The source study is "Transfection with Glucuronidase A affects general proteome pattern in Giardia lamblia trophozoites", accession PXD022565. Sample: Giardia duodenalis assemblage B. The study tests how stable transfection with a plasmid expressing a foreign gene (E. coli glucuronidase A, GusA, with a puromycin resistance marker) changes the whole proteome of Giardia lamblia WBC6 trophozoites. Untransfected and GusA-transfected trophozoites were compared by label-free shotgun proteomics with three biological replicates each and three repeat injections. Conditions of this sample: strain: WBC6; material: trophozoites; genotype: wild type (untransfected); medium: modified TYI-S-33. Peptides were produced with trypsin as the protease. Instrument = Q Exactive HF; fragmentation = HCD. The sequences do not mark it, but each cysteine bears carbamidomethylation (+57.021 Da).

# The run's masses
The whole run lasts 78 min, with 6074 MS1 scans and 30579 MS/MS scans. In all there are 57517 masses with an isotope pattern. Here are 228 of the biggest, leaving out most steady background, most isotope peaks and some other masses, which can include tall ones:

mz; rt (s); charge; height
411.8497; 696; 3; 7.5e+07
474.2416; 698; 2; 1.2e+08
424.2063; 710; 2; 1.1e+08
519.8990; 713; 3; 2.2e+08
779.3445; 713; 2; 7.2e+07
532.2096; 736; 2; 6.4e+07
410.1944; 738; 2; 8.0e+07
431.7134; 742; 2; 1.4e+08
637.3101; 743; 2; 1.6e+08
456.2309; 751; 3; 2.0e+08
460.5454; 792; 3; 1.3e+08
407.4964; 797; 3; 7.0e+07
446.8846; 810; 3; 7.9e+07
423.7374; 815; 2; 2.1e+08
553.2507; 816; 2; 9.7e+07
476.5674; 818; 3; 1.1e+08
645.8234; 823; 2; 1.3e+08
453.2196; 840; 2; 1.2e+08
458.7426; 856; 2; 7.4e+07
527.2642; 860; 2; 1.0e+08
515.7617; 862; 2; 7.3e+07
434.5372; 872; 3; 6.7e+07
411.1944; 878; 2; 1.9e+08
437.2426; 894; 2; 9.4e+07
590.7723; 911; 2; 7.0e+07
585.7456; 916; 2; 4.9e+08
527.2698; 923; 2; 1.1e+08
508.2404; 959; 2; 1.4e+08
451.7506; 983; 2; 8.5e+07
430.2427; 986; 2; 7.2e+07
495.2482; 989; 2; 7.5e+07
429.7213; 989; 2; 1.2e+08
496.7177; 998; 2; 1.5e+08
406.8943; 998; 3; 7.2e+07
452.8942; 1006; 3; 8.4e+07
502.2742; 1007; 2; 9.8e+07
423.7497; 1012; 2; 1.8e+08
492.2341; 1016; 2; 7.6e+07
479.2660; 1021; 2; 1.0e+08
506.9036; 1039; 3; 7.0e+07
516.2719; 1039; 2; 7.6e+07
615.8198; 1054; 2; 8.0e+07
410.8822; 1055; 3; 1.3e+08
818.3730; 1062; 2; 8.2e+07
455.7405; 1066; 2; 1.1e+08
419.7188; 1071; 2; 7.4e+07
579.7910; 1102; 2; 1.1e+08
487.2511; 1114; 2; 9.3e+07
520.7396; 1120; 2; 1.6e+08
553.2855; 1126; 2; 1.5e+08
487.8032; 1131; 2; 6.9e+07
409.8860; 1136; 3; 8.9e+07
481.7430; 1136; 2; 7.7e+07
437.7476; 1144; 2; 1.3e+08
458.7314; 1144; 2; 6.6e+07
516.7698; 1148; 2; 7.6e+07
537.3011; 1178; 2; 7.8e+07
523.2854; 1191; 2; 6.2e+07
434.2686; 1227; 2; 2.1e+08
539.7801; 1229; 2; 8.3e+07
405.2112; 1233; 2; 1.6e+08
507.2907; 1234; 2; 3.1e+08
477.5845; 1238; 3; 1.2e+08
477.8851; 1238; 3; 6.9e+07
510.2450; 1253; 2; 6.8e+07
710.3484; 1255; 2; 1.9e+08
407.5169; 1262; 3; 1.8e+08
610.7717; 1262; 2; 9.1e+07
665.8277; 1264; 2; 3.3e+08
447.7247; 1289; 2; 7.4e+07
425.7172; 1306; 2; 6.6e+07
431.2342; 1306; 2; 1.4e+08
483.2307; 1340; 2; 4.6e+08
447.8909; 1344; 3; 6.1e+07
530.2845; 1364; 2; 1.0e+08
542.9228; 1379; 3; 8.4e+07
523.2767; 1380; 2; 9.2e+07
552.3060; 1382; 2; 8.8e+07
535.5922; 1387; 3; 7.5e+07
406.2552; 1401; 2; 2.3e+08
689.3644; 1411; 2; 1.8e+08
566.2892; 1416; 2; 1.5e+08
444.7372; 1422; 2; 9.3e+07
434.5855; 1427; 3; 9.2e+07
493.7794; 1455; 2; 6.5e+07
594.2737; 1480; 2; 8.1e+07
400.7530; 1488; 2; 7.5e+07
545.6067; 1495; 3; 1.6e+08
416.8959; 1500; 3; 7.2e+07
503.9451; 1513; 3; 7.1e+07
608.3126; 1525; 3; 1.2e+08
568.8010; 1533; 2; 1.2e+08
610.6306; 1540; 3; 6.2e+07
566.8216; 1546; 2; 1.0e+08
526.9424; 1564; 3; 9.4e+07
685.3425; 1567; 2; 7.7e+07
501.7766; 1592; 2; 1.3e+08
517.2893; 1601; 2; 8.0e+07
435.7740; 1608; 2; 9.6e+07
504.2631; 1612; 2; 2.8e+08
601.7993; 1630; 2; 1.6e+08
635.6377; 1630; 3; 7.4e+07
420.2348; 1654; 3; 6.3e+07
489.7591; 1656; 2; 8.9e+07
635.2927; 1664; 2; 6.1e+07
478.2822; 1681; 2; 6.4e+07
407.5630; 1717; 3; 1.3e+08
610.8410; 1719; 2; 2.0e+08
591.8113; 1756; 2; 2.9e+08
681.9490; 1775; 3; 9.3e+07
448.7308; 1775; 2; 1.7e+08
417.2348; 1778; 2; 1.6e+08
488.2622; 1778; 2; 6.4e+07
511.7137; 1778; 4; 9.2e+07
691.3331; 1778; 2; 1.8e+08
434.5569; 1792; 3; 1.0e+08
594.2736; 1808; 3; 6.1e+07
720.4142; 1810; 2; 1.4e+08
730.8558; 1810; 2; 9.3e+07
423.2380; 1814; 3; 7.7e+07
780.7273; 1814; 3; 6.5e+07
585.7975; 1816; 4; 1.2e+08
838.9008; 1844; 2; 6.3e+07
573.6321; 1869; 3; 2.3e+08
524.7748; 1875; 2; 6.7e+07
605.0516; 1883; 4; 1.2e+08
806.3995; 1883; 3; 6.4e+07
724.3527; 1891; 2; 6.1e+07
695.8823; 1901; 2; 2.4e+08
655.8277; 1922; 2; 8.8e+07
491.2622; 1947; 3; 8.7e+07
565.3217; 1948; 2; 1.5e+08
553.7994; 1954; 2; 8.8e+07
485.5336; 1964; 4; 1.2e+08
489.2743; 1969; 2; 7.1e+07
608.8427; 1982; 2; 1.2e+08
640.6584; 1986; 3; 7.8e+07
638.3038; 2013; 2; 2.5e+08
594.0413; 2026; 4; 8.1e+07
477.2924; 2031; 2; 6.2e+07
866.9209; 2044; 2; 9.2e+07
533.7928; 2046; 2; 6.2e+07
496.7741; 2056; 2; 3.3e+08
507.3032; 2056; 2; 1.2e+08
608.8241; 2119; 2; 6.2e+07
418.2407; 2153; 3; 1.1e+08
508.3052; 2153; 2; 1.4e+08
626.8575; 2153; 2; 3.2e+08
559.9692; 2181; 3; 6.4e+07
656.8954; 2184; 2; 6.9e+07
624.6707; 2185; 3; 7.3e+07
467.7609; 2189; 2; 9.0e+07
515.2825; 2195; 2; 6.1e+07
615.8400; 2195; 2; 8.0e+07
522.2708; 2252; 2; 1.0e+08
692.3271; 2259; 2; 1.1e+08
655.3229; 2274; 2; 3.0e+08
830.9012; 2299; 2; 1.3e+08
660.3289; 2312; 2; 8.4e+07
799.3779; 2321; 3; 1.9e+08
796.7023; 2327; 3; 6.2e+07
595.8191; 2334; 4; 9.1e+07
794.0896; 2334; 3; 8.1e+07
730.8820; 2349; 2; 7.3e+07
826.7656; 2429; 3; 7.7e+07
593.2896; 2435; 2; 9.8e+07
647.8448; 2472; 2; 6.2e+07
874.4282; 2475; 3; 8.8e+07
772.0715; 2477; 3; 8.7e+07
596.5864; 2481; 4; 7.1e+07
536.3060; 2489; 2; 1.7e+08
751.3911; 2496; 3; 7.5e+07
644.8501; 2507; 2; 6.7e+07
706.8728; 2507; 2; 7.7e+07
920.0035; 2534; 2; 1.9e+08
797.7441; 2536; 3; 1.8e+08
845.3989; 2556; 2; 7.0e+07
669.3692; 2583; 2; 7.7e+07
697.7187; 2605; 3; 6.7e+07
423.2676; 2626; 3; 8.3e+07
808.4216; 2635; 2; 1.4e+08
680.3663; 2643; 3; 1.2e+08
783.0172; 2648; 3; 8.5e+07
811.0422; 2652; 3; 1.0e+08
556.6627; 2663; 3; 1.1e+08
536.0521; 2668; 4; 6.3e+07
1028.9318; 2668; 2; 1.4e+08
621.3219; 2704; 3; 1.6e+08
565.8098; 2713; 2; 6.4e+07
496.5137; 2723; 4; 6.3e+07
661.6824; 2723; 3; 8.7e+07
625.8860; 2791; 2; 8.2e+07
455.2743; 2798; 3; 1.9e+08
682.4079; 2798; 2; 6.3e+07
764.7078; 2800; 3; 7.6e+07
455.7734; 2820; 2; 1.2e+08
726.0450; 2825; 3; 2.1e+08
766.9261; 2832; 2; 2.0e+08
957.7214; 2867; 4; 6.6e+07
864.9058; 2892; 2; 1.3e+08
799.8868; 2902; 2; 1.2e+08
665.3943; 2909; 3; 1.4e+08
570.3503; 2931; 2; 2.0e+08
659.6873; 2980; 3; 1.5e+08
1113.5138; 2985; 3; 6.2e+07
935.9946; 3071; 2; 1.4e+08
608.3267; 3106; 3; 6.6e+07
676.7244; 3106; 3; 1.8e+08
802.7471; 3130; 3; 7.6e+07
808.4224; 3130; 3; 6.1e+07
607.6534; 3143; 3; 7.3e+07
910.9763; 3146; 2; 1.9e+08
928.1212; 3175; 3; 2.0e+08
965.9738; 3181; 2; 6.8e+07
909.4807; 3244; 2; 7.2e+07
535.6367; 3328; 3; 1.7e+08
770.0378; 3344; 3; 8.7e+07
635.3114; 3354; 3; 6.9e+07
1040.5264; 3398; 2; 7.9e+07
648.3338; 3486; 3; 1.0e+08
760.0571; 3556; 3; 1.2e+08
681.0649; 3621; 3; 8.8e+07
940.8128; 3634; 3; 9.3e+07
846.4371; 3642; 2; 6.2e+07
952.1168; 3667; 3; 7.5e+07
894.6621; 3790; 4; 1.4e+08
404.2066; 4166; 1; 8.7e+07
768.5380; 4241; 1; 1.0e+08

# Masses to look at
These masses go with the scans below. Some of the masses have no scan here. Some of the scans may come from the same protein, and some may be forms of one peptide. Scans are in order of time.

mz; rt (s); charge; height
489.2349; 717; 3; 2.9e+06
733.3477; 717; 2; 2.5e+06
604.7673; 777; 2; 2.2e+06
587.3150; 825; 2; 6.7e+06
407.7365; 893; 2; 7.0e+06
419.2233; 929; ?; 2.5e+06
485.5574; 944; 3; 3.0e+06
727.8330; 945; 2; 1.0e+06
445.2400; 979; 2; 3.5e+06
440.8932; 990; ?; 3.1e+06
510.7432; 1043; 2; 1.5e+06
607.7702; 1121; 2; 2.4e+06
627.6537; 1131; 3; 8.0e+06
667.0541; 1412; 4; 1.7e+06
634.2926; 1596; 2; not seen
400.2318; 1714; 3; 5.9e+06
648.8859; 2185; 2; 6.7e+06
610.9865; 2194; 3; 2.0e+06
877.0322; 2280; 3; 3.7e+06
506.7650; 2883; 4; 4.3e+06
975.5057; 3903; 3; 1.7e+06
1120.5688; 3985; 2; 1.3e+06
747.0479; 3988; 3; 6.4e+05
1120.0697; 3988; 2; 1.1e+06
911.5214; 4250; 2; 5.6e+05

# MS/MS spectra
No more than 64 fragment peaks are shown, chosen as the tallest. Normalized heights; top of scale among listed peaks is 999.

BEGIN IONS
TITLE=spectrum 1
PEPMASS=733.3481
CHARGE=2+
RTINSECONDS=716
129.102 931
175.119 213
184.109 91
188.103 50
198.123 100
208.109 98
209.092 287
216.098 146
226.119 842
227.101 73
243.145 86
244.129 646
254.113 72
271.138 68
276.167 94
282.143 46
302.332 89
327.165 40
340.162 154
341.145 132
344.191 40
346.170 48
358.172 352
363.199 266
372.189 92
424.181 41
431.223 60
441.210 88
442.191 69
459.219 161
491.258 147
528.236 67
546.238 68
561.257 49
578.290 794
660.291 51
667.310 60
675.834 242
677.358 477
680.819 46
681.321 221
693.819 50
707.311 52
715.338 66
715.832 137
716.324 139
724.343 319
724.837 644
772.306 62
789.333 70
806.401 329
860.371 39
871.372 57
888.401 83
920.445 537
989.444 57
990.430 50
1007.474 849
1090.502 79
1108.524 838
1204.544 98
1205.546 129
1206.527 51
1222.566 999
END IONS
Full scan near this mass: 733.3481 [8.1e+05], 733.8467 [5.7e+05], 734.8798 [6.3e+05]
Shortlist:
* DKNTSNEVSQSTR, 99%
Fragment matches: {"175.12": "y1", "276.17": "y2", "363.20": "y3", "491.26": "y4", "578.29": "y5", "677.36": "y6", "806.40": "y7", "920.45": "y8", "1007.47": "y9", "1108.52": "y10", "1222.57": "y11", "675.83": "y12++", "244.13": "b2", "358.17": "b3", "459.22": "b4", "660.29": "b6", "789.33": "b7", "888.40": "b8", "346.17": "y3-NH3", "1205.55": "y11-NH3", "226.12": "b2-H2O", "227.10": "b2-NH3", "340.16": "b3-H2O", "341.15": "b3-NH3", "441.21": "b4-H2O", "442.19": "b4-NH3", "528.24": "b5-H2O", "772.31": "b7-NH3", "871.37": "b8-NH3", "431.22": "a4", "724.34": "parent-H2O++", "724.84": "parent-NH3++", "188.10": "internal NT-CO", "216.10": "internal NT", "243.15": "internal KN", "344.19": "internal KNT"}

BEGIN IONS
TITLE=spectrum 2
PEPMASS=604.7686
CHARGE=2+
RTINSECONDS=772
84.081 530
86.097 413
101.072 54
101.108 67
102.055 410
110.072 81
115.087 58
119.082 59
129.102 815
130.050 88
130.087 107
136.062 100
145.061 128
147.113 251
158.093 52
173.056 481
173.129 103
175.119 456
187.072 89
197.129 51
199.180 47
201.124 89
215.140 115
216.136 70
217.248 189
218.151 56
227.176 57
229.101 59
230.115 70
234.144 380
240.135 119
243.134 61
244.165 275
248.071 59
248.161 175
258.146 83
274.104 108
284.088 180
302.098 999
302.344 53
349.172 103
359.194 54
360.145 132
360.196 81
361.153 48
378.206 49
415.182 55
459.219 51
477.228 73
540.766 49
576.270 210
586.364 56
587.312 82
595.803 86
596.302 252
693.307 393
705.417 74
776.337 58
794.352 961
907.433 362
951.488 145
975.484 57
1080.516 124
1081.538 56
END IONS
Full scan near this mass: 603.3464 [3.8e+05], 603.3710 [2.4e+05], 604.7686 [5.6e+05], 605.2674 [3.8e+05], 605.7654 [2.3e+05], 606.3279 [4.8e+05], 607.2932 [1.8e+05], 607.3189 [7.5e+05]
Shortlist:
* DGEITSEQDSK, 99%
Fragment matches: {"147.11": "y1", "234.14": "y2", "349.17": "y3", "477.23": "y4", "693.31": "y6", "794.35": "y7", "907.43": "y8", "173.06": "b2", "302.10": "b3", "415.18": "b4", "129.10": "y1-H2O", "130.09": "y1-NH3", "216.14": "y2-H2O", "459.22": "y4-H2O", "776.34": "y7-H2O", "284.09": "b3-H2O", "145.06": "a2", "274.10": "a3", "187.07": "internal GE", "197.13": "internal IT-H2O", "215.14": "internal IT", "243.13": "internal EI", "84.08": "imm(K-NH3)", "86.10": "imm(L/I)", "101.07": "imm(Q)", "101.11": "imm(K)", "102.06": "imm(E)"}

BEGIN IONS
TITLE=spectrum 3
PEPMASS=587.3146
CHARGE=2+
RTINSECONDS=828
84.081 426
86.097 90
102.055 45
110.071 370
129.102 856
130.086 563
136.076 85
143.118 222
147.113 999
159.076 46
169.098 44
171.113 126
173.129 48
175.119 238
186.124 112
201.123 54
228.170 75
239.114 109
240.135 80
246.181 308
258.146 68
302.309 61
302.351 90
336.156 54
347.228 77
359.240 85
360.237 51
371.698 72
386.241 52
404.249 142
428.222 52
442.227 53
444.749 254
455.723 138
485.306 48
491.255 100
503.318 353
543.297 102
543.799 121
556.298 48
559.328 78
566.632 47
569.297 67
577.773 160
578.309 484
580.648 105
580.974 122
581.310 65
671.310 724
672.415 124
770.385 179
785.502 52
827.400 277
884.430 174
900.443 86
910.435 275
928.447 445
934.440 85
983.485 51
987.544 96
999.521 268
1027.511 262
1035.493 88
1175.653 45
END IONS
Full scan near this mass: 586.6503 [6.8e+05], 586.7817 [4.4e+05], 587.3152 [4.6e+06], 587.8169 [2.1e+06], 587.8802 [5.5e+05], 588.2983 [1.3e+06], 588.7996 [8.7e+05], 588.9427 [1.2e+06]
Shortlist:
* AVDRNDVGTVK, 99%
Fragment matches: {"147.11": "y1", "246.18": "y2", "347.23": "y3", "404.25": "y4", "503.32": "y5", "444.75": "y8++", "171.11": "b2", "671.31": "b6", "336.16": "b6++", "770.39": "b7", "827.40": "b8", "928.45": "b9", "1027.51": "b10", "129.10": "y1-H2O", "130.09": "y1-NH3", "228.17": "y2-H2O", "386.24": "y4-H2O", "485.31": "y5-H2O", "910.44": "b9-H2O", "455.72": "b9-H2O++", "143.12": "a2", "258.15": "a3", "999.52": "a10", "578.31": "parent-H2O++", "159.08": "internal GT", "173.13": "internal TV-CO", "201.12": "internal TV", "84.08": "imm(K-NH3)"}

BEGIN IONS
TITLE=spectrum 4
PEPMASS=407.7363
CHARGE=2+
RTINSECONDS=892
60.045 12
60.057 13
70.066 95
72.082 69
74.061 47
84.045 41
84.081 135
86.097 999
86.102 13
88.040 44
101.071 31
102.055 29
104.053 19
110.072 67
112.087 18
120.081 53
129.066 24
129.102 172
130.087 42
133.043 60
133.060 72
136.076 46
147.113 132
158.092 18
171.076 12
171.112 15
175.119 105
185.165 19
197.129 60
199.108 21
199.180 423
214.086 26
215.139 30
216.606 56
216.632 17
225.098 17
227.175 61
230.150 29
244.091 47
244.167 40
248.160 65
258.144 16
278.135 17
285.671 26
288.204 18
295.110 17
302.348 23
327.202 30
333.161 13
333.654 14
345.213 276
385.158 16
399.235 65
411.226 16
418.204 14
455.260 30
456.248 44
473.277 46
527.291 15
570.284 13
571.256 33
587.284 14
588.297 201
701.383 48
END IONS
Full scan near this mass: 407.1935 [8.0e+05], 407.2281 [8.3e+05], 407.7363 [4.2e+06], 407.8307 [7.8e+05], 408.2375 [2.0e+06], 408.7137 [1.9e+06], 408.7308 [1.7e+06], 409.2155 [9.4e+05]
Shortlist:
* LIDQPTK, 99%
Fragment matches: {"147.11": "y1", "248.16": "y2", "345.21": "y3", "473.28": "y4", "588.30": "y5", "701.38": "y6", "227.18": "b2", "129.10": "y1-H2O", "130.09": "y1-NH3", "230.15": "y2-H2O", "327.20": "y3-H2O", "455.26": "y4-H2O", "456.25": "y4-NH3", "570.28": "y5-H2O", "199.18": "a2", "171.11": "internal PT-CO", "199.11": "internal PT", "244.09": "internal DQ", "70.07": "imm(P)", "74.06": "imm(T)", "84.05": "imm(Q-NH3)", "84.08": "imm(K-NH3)", "86.10": "imm(L/I)", "88.04": "imm(D)", "101.07": "imm(Q)"}

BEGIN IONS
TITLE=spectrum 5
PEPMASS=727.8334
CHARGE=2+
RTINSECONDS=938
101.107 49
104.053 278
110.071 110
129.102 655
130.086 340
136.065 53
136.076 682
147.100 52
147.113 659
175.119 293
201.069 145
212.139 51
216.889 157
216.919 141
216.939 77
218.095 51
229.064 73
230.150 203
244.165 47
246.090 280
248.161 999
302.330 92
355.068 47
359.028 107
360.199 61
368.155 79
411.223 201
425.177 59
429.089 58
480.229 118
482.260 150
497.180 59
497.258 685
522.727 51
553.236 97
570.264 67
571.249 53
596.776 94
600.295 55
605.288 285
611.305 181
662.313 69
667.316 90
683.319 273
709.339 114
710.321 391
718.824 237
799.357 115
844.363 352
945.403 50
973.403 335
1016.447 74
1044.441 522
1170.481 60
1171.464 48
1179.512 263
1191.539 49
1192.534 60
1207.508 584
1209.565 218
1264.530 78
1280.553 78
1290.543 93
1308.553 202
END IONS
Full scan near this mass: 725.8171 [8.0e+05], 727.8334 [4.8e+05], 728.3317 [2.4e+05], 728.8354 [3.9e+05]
Shortlist:
* MNPTREDEAYTK, 99%
Protein: Putative SUN domain protein (QR46_0747, A0A132NYR4)
Fragment matches: {"147.11": "y1", "248.16": "y2", "411.22": "y3", "482.26": "y4", "611.31": "y5", "1209.57": "y10", "605.29": "y10++", "662.31": "y11++", "246.09": "b2", "600.30": "b5", "844.36": "b7", "973.40": "b8", "1044.44": "b9", "522.73": "b9++", "1207.51": "b10", "1308.55": "b11", "129.10": "y1-H2O", "130.09": "y1-NH3", "230.15": "y2-H2O", "596.78": "y10-NH3++", "229.06": "b2-NH3", "1290.54": "b11-H2O", "218.10": "a2", "945.40": "a8", "1016.45": "a9", "1179.51": "a10", "1280.55": "a11", "718.82": "parent-H2O++", "101.11": "imm(K)", "104.05": "imm(M)", "136.08": "imm(Y)"}

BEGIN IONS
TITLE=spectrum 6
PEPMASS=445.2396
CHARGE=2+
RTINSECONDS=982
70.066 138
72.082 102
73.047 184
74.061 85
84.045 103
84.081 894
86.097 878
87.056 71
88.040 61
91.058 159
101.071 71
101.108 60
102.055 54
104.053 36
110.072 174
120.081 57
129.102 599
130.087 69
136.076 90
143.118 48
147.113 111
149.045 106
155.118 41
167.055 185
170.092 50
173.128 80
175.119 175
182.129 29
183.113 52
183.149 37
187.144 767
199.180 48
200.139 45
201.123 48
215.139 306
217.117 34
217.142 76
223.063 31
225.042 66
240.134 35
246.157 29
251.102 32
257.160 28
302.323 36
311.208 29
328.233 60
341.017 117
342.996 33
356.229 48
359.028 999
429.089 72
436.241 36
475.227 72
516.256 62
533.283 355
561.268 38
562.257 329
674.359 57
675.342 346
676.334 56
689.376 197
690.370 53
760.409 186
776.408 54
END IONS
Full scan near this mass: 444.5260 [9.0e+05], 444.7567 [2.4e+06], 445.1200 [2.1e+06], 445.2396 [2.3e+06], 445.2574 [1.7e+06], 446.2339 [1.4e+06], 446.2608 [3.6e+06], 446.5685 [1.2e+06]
Shortlist:
* TLISGNER, 95%
Protein: Putative SUN domain protein (QR46_0747, A0A132NYR4)
Fragment matches: {"175.12": "y1", "475.23": "y4", "562.26": "y5", "675.34": "y6", "215.14": "b2", "74.06": "a1", "187.14": "a2", "84.05": "imm(E-H2O)", "86.10": "imm(L/I)", "87.06": "imm(N)", "102.06": "imm(E)"}

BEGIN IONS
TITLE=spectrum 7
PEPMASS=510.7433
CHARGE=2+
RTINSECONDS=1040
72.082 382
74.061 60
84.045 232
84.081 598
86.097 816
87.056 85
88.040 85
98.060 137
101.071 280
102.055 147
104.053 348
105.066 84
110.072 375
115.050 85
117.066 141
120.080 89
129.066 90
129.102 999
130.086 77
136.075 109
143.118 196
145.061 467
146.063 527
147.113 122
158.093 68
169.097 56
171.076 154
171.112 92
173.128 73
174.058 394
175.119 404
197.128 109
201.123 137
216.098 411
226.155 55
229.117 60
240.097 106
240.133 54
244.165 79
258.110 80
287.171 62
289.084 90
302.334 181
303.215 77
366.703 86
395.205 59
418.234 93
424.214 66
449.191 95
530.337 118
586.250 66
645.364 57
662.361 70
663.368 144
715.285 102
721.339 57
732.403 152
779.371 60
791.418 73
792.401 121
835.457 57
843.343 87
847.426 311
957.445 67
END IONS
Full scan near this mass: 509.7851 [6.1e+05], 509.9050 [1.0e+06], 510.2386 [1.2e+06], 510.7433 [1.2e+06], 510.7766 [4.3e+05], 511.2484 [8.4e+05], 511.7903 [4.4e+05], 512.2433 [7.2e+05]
Shortlist:
* (+42.01)-MDSDNIKR, 99%
Fragment matches: {"175.12": "y1", "303.22": "y2", "530.34": "y4", "645.36": "y5", "732.40": "y6", "366.70": "y6++", "847.43": "y7", "424.21": "y7++", "174.06": "b1", "289.08": "b2", "158.09": "y1-NH3", "146.06": "a1", "84.08": "imm(K-NH3)", "86.10": "imm(L/I)", "87.06": "imm(N)", "88.04": "imm(D)", "104.05": "imm(M)"}

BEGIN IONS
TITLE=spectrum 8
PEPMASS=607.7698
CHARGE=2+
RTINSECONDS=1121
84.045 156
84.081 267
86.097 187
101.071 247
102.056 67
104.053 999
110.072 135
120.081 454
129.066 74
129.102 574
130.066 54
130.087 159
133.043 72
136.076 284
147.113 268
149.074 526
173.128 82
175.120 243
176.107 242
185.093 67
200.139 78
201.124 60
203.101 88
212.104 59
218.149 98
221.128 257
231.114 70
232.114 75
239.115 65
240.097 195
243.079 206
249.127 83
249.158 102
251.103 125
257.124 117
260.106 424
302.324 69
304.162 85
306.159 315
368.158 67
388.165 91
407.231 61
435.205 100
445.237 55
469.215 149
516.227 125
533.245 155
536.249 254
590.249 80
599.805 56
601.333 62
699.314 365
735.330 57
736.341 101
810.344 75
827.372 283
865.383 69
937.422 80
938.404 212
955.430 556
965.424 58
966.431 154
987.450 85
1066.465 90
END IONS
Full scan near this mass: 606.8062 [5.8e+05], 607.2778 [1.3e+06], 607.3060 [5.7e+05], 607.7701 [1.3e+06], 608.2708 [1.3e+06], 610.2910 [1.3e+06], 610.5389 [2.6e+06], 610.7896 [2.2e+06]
Shortlist:
* MQQQYTEMR, 99%
Fragment matches: {"175.12": "y1", "306.16": "y2", "435.21": "y3", "536.25": "y4", "699.31": "y5", "827.37": "y6", "955.43": "y7", "260.11": "b2", "388.17": "b3", "516.23": "b4", "810.34": "y6-NH3", "937.42": "y7-H2O", "938.40": "y7-NH3", "469.22": "y7-H2O++", "1066.47": "y8-NH3", "533.25": "y8-H2O++", "243.08": "b2-NH3", "232.11": "a2", "257.12": "internal QQ", "84.05": "imm(E-H2O)", "101.07": "imm(Q)", "102.06": "imm(E)", "104.05": "imm(M)", "136.08": "imm(Y)"}

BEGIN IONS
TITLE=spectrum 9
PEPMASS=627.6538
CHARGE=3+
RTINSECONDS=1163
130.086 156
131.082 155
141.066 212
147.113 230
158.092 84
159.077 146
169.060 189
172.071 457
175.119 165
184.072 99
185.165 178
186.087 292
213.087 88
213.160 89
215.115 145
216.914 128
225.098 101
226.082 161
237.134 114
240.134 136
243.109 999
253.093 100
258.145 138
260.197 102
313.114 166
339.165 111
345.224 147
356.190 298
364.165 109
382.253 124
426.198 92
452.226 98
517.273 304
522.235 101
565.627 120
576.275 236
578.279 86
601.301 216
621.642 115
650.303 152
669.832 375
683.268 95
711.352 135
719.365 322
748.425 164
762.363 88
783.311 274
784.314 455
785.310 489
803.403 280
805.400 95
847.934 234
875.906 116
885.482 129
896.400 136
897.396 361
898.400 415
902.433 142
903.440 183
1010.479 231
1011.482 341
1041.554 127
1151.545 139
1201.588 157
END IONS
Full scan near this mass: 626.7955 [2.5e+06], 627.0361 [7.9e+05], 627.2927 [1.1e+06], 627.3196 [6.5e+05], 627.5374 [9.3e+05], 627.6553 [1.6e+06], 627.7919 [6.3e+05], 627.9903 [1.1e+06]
Shortlist:
* ANSGIVHCGVHTTQGTLK via the M+1 peak, 90%
Protein: FAD dependent oxidoreductase/ glycerol-3-phosphate dehydrogenase (QR46_4223, A0A132NNZ9)
Fragment matches: {"147.11": "y1", "260.20": "y2", "748.43": "y7", "885.48": "y8", "1041.55": "y10", "1201.59": "y11", "601.30": "y11++", "669.83": "y12++", "719.37": "y13++", "847.93": "y16++", "565.63": "y16+++", "186.09": "b2", "896.40": "b9", "130.09": "y1-NH3", "169.06": "b2-NH3", "313.11": "b4-NH3", "426.20": "b5-NH3", "158.09": "a2", "621.64": "parent-NH3+++", "240.13": "internal SGI-H2O", "258.15": "internal SGI", "897.40": "b9 M+1"}

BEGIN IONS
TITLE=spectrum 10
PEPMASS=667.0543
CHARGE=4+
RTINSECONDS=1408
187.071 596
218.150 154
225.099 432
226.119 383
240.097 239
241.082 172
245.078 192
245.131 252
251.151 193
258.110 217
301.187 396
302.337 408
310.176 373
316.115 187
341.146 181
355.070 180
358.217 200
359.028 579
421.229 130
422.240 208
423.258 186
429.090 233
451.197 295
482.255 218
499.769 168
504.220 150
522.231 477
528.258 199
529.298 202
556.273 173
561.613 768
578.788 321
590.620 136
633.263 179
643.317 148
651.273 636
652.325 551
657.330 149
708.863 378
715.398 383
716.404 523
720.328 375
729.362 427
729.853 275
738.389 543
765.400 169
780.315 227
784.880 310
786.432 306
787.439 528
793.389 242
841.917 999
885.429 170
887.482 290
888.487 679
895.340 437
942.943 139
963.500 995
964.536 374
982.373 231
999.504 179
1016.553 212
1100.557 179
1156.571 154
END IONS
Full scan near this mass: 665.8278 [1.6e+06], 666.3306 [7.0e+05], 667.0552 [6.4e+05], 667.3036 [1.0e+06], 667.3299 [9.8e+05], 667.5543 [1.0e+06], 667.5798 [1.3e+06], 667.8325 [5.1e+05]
Shortlist: unknown
A peptide near this m/z would explain some peaks: GEEQTASVIDGPK, charge 2, m/z 665.82; its peaks: b2 187.07, y3 301.19, b3 316.12, y5 529.30, y7 715.40, y8 786.43, y9 887.48

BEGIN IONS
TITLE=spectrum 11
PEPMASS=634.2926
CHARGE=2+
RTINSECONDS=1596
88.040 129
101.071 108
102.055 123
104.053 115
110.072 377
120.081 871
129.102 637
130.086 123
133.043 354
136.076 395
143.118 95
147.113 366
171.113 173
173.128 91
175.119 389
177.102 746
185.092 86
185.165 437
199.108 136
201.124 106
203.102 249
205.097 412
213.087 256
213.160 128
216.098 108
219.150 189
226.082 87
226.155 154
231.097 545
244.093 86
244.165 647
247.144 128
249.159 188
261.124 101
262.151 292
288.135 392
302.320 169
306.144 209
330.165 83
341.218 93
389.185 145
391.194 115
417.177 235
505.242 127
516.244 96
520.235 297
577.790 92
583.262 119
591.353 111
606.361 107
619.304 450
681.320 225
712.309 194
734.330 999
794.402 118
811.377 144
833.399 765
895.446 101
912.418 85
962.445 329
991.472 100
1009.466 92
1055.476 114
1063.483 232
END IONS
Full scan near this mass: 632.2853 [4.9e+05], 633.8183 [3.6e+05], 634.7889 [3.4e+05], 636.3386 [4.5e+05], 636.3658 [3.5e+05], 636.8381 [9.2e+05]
Shortlist:
* GFTEVDVEESR, 99%
Fragment matches: {"175.12": "y1", "262.15": "y2", "391.19": "y3", "520.24": "y4", "619.30": "y5", "734.33": "y6", "833.40": "y7", "962.45": "y8", "1063.48": "y9", "205.10": "b2", "306.14": "b3", "288.14": "b3-H2O", "417.18": "b4-H2O", "516.24": "b5-H2O", "177.10": "a2", "203.10": "internal TE-CO", "213.09": "internal TE-H2O", "231.10": "internal TE", "330.17": "internal TEV", "88.04": "imm(D)", "102.06": "imm(E)", "120.08": "imm(F)"}

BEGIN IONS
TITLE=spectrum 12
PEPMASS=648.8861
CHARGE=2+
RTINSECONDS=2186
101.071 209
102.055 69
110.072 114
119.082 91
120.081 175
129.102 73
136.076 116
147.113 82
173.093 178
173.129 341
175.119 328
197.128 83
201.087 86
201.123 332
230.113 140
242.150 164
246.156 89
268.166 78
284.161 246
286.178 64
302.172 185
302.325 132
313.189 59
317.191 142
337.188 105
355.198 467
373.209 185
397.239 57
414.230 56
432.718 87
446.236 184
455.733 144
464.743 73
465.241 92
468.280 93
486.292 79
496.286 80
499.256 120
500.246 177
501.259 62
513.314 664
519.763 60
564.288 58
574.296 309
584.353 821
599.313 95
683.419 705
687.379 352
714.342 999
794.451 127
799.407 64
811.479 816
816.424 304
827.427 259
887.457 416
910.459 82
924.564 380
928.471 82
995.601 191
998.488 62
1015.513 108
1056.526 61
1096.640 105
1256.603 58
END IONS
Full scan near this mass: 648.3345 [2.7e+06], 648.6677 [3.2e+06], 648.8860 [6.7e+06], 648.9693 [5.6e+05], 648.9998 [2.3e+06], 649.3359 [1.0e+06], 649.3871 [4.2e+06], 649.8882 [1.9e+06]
Shortlist:
* SLTALQVAPIQR, 99%
Protein: Putative SUN domain protein (QR46_0747, A0A132NYR4)
Fragment matches: {"175.12": "y1", "513.31": "y4", "584.35": "y5", "683.42": "y6", "811.48": "y7", "924.56": "y8", "995.60": "y9", "1096.64": "y10", "201.12": "b2", "302.17": "b3", "373.21": "b4", "486.29": "b5", "496.29": "y4-NH3", "794.45": "y7-NH3", "284.16": "b3-H2O", "355.20": "b4-H2O", "468.28": "b5-H2O", "173.13": "a2", "173.09": "internal TA", "242.15": "internal LQ", "268.17": "internal VAP", "286.18": "internal LTA", "313.19": "internal ALQ", "101.07": "imm(Q)"}

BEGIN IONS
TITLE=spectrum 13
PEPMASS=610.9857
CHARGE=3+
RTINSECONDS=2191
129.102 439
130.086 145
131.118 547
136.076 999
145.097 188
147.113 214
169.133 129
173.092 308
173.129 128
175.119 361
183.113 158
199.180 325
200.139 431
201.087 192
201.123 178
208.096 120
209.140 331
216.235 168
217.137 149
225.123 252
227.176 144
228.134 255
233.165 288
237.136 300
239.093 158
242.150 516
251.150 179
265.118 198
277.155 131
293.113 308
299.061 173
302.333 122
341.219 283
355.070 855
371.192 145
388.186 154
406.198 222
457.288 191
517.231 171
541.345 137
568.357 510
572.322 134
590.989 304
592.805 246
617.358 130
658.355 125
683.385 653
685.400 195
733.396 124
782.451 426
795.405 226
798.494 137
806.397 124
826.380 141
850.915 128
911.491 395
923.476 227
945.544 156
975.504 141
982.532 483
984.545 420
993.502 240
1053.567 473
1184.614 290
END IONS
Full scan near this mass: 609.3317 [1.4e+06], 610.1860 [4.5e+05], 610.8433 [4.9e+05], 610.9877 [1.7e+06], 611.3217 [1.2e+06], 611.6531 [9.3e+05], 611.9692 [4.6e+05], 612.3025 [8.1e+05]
Shortlist:
* LQEYLMAAEVDARPPK, 99%
Protein: Putative SUN domain protein (QR46_0747, A0A132NYR4)
Fragment matches: {"147.11": "y1", "341.22": "y3", "568.36": "y5", "683.39": "y6", "782.45": "y7", "911.49": "y8", "982.53": "y9", "1053.57": "y10", "1184.61": "y11", "592.81": "y11++", "795.41": "y14++", "242.15": "b2", "371.19": "b3", "129.10": "y1-H2O", "130.09": "y1-NH3", "850.92": "y15-NH3++", "225.12": "b2-NH3", "517.23": "b4-NH3", "388.19": "internal EYL-H2O", "406.20": "internal EYL", "136.08": "imm(Y)"}

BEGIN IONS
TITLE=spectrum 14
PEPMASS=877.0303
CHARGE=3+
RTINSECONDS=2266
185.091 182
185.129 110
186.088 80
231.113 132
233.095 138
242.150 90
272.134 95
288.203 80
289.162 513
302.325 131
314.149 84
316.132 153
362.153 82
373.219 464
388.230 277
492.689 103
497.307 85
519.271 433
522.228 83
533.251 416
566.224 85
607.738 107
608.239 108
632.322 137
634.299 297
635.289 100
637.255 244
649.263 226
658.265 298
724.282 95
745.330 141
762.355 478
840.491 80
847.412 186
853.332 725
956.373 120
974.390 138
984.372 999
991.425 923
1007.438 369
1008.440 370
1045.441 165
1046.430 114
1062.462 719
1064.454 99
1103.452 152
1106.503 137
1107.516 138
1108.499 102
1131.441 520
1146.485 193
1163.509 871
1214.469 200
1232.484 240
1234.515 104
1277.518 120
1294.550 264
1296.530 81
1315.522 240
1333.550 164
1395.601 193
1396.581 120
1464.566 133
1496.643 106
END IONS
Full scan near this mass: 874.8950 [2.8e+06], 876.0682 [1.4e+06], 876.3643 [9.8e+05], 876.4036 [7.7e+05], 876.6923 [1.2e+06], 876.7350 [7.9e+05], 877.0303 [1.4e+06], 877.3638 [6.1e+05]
Shortlist: unknown
A peptide near this m/z would explain some peaks: LAIQASTLDCTGCQVCSQVCPTR, charge 3, m/z 875.73; its peaks: b2 185.13, y3 373.22, b5 497.31, y4 533.25, y5 632.32, y7 847.41, y8 1007.44, y9 1106.50

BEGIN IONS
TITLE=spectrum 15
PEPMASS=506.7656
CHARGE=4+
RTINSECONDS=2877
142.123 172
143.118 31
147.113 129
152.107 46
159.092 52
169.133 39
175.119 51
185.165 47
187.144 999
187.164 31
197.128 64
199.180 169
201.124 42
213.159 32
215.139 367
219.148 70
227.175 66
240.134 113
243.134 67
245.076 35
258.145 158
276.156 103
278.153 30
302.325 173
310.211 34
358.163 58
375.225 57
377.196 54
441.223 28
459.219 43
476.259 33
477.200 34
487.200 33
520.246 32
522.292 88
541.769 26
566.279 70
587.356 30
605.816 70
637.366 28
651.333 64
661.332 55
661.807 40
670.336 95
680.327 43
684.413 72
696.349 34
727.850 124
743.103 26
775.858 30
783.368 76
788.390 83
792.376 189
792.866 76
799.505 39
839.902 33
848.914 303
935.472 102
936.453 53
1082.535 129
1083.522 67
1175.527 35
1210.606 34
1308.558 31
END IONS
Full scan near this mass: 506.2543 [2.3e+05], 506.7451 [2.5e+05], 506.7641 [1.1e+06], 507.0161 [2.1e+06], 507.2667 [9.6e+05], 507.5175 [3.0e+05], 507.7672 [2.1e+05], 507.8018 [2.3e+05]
Shortlist:
* ITILEDEKFFHEFVEK, 99%
Fragment matches: {"147.11": "y1", "276.16": "y2", "375.23": "y3", "522.29": "y4", "651.33": "y5", "788.39": "y6", "935.47": "y7", "1082.54": "y8", "541.77": "y8++", "1210.61": "y9", "605.82": "y9++", "670.34": "y10++", "727.85": "y11++", "792.38": "y12++", "848.91": "y13++", "566.28": "y13+++", "215.14": "b2", "258.15": "y2-H2O", "661.33": "y10-H2O++", "783.37": "y12-H2O++", "839.90": "y13-H2O++", "197.13": "b2-H2O", "310.21": "b3-H2O", "187.14": "a2", "199.18": "internal IL-CO", "227.18": "internal IL", "243.13": "internal LE", "245.08": "internal ED", "358.16": "internal LED", "487.20": "internal LEDE"}

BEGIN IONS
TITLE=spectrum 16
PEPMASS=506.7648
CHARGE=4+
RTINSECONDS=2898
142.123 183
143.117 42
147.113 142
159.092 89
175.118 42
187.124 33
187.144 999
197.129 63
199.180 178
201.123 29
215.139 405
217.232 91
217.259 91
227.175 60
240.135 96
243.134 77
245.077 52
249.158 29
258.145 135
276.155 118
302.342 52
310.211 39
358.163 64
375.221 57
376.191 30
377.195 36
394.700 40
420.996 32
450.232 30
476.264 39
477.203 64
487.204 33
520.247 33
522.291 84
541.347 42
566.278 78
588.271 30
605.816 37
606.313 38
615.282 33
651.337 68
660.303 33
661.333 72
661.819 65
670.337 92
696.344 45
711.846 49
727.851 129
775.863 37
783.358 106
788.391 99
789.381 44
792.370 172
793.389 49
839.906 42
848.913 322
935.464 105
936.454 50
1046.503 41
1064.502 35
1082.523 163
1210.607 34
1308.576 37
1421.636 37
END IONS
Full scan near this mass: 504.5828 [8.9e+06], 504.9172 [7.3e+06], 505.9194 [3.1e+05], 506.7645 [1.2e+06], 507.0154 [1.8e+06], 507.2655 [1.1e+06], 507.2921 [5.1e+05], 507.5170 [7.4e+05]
The same precursor as scan 15 and at about the same time. Shared peaks include scan 15's y7, y8, y9++, y10++, y11++, y12++, y13++ and y13+++.
Shortlist:
* ITILEDEKFFHEFVEK, 99%
Fragment matches: {"147.11": "y1", "276.16": "y2", "375.22": "y3", "522.29": "y4", "651.34": "y5", "788.39": "y6", "394.70": "y6++", "935.46": "y7", "1082.52": "y8", "605.82": "y9++", "670.34": "y10++", "727.85": "y11++", "792.37": "y12++", "848.91": "y13++", "566.28": "y13+++", "215.14": "b2", "258.15": "y2-H2O", "661.33": "y10-H2O++", "661.82": "y10-NH3++", "783.36": "y12-H2O++", "839.91": "y13-H2O++", "197.13": "b2-H2O", "310.21": "b3-H2O", "187.14": "a2", "199.18": "internal IL-CO", "227.18": "internal IL", "243.13": "internal LE", "245.08": "internal ED", "358.16": "internal LED", "487.20": "internal LEDE", "606.31": "y9++ M+1"}

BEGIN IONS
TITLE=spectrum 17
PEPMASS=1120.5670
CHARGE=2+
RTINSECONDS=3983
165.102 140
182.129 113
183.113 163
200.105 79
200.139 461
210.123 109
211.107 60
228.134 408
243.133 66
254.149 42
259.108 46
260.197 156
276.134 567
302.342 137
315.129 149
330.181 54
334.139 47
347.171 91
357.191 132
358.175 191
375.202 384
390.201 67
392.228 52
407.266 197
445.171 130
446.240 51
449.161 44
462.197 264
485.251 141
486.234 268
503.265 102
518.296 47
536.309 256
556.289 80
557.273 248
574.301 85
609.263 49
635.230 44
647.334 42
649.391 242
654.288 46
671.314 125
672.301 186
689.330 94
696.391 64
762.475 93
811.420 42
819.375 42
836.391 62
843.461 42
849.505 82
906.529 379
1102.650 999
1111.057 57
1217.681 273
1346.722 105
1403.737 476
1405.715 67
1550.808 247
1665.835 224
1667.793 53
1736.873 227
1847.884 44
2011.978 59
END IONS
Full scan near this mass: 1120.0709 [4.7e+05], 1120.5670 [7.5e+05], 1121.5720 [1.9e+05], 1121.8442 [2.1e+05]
Shortlist:
* QVFQADFGEDPVGSIIEFLK via the M+1 peak, 99%
Fragment matches: {"260.20": "y2", "407.27": "y3", "536.31": "y4", "649.39": "y5", "762.48": "y6", "849.51": "y7", "906.53": "y8", "1102.65": "y10", "1217.68": "y11", "1346.72": "y12", "1403.74": "y13", "1550.81": "y14", "1665.84": "y15", "1736.87": "y16", "2011.98": "y18", "228.13": "b2", "375.20": "b3", "503.27": "b4", "574.30": "b5", "689.33": "b6", "836.39": "b7", "518.30": "y4-H2O", "1847.88": "y17-NH3", "210.12": "b2-H2O", "211.11": "b2-NH3", "357.19": "b3-H2O", "358.18": "b3-NH3", "485.25": "b4-H2O", "486.23": "b4-NH3", "556.29": "b5-H2O", "557.27": "b5-NH3", "671.31": "b6-H2O", "672.30": "b6-NH3", "819.38": "b7-NH3", "200.14": "a2", "1111.06": "parent-H2O++", "200.11": "internal QA", "243.13": "internal IE", "254.15": "internal PVG", "276.13": "internal FQ", "315.13": "internal QAD", "334.14": "internal ADF", "347.17": "internal FQA", "390.20": "internal IEF", "446.24": "internal VFQA", "462.20": "internal FQAD"}

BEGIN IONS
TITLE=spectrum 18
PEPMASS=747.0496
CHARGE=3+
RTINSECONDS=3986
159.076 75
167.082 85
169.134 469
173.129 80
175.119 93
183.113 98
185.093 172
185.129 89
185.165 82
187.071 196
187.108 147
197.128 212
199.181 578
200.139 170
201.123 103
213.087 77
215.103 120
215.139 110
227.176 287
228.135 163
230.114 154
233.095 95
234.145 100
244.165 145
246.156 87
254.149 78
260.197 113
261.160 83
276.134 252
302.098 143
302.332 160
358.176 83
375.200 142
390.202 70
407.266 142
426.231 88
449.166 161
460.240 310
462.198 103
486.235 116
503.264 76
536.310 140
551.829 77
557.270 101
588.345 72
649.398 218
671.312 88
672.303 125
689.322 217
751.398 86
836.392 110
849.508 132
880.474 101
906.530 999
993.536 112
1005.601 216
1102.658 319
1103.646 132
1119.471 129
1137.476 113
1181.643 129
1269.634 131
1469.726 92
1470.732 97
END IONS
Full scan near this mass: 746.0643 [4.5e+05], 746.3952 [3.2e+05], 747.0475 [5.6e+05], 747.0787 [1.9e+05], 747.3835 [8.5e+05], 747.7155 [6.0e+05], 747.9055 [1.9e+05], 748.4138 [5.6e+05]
Shortlist:
* QVFQADFGEDPVGSIIEFLK, 99%
Fragment matches: {"260.20": "y2", "407.27": "y3", "536.31": "y4", "649.40": "y5", "849.51": "y7", "906.53": "y8", "1005.60": "y9", "1102.66": "y10", "551.83": "y10++", "228.14": "b2", "375.20": "b3", "503.26": "b4", "689.32": "b6", "836.39": "b7", "1137.48": "b10", "358.18": "b3-NH3", "486.24": "b4-NH3", "557.27": "b5-NH3", "671.31": "b6-H2O", "672.30": "b6-NH3", "1119.47": "b10-H2O", "200.14": "a2", "254.15": "internal PVG", "302.10": "internal GED", "390.20": "internal IEF", "449.17": "internal DFGE", "462.20": "internal FQAD"}

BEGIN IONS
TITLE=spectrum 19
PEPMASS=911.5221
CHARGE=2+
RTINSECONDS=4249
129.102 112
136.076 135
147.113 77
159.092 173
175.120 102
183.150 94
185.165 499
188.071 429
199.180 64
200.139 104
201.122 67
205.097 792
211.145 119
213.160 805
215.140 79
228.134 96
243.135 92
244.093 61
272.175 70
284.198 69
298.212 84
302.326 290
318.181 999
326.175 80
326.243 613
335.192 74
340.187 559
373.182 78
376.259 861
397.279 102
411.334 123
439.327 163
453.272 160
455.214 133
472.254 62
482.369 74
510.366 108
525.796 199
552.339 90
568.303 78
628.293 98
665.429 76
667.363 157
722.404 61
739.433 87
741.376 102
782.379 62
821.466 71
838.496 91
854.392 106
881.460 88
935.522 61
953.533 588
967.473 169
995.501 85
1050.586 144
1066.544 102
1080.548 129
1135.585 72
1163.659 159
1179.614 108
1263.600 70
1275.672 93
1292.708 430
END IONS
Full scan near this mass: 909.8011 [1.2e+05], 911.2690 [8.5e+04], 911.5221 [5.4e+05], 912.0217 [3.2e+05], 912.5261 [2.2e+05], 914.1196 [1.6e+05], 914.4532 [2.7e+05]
Shortlist:
* LVLIANDVDPLELVLW, 99%
Fragment matches: {"205.10": "y1", "318.18": "y2", "213.16": "b2", "326.24": "b3", "439.33": "b4", "510.37": "b5", "739.43": "b7", "838.50": "b8", "953.53": "b9", "1050.59": "b10", "1163.66": "b11", "1292.71": "b12", "722.40": "b7-NH3", "935.52": "b9-H2O", "1275.67": "b12-NH3", "185.17": "a2", "411.33": "a4", "482.37": "a5", "183.15": "internal PL-CO", "211.15": "internal PL", "215.14": "internal LE-CO", "243.14": "internal LE", "298.21": "internal LIA", "340.19": "internal PLE", "397.28": "internal VLIA", "453.27": "internal PLEL", "455.21": "internal DPLE", "552.34": "internal PLELV", "159.09": "imm(W)"}

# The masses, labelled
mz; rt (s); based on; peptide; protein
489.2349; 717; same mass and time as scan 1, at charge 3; DKNTSNEVSQSTR; -
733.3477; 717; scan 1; DKNTSNEVSQSTR; -
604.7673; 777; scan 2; DGEITSEQDSK; -
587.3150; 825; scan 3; AVDRNDVGTVK; -
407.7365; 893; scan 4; LIDQPTK; -
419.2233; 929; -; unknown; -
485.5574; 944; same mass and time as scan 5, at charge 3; MNPTREDEAYTK; Putative SUN domain protein (A0A132NYR4)
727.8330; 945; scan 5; MNPTREDEAYTK; Putative SUN domain protein (A0A132NYR4)
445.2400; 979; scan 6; TLISGNER; Putative SUN domain protein (A0A132NYR4)
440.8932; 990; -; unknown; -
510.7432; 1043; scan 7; (+42.01)-MDSDNIKR; -
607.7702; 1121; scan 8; MQQQYTEMR; -
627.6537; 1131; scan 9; ANSGIVHCGVHTTQGTLK via the M+1 peak; FAD dependent oxidoreductase/ glycerol-3-phosphate dehydrogenase (A0A132NNZ9)
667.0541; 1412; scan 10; unknown; -
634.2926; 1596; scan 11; GFTEVDVEESR; -
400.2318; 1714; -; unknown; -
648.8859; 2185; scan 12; SLTALQVAPIQR; Putative SUN domain protein (A0A132NYR4)
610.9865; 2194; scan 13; LQEYLMAAEVDARPPK; Putative SUN domain protein (A0A132NYR4)
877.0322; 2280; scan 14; unknown; -
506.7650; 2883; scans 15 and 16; ITILEDEKFFHEFVEK; -
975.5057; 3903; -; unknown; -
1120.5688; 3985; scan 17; QVFQADFGEDPVGSIIEFLK via the M+1 peak; -
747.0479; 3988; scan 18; QVFQADFGEDPVGSIIEFLK; -
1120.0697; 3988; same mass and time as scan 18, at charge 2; QVFQADFGEDPVGSIIEFLK; -
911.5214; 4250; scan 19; LVLIANDVDPLELVLW; -

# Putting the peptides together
- Scans 5, 6, 12 and 13: 4 peptides of Putative SUN domain protein (QR46_0747, A0A132NYR4). These scans cover residues 14-25, 61-76, 93-104 and 717-724 of its 849 residues.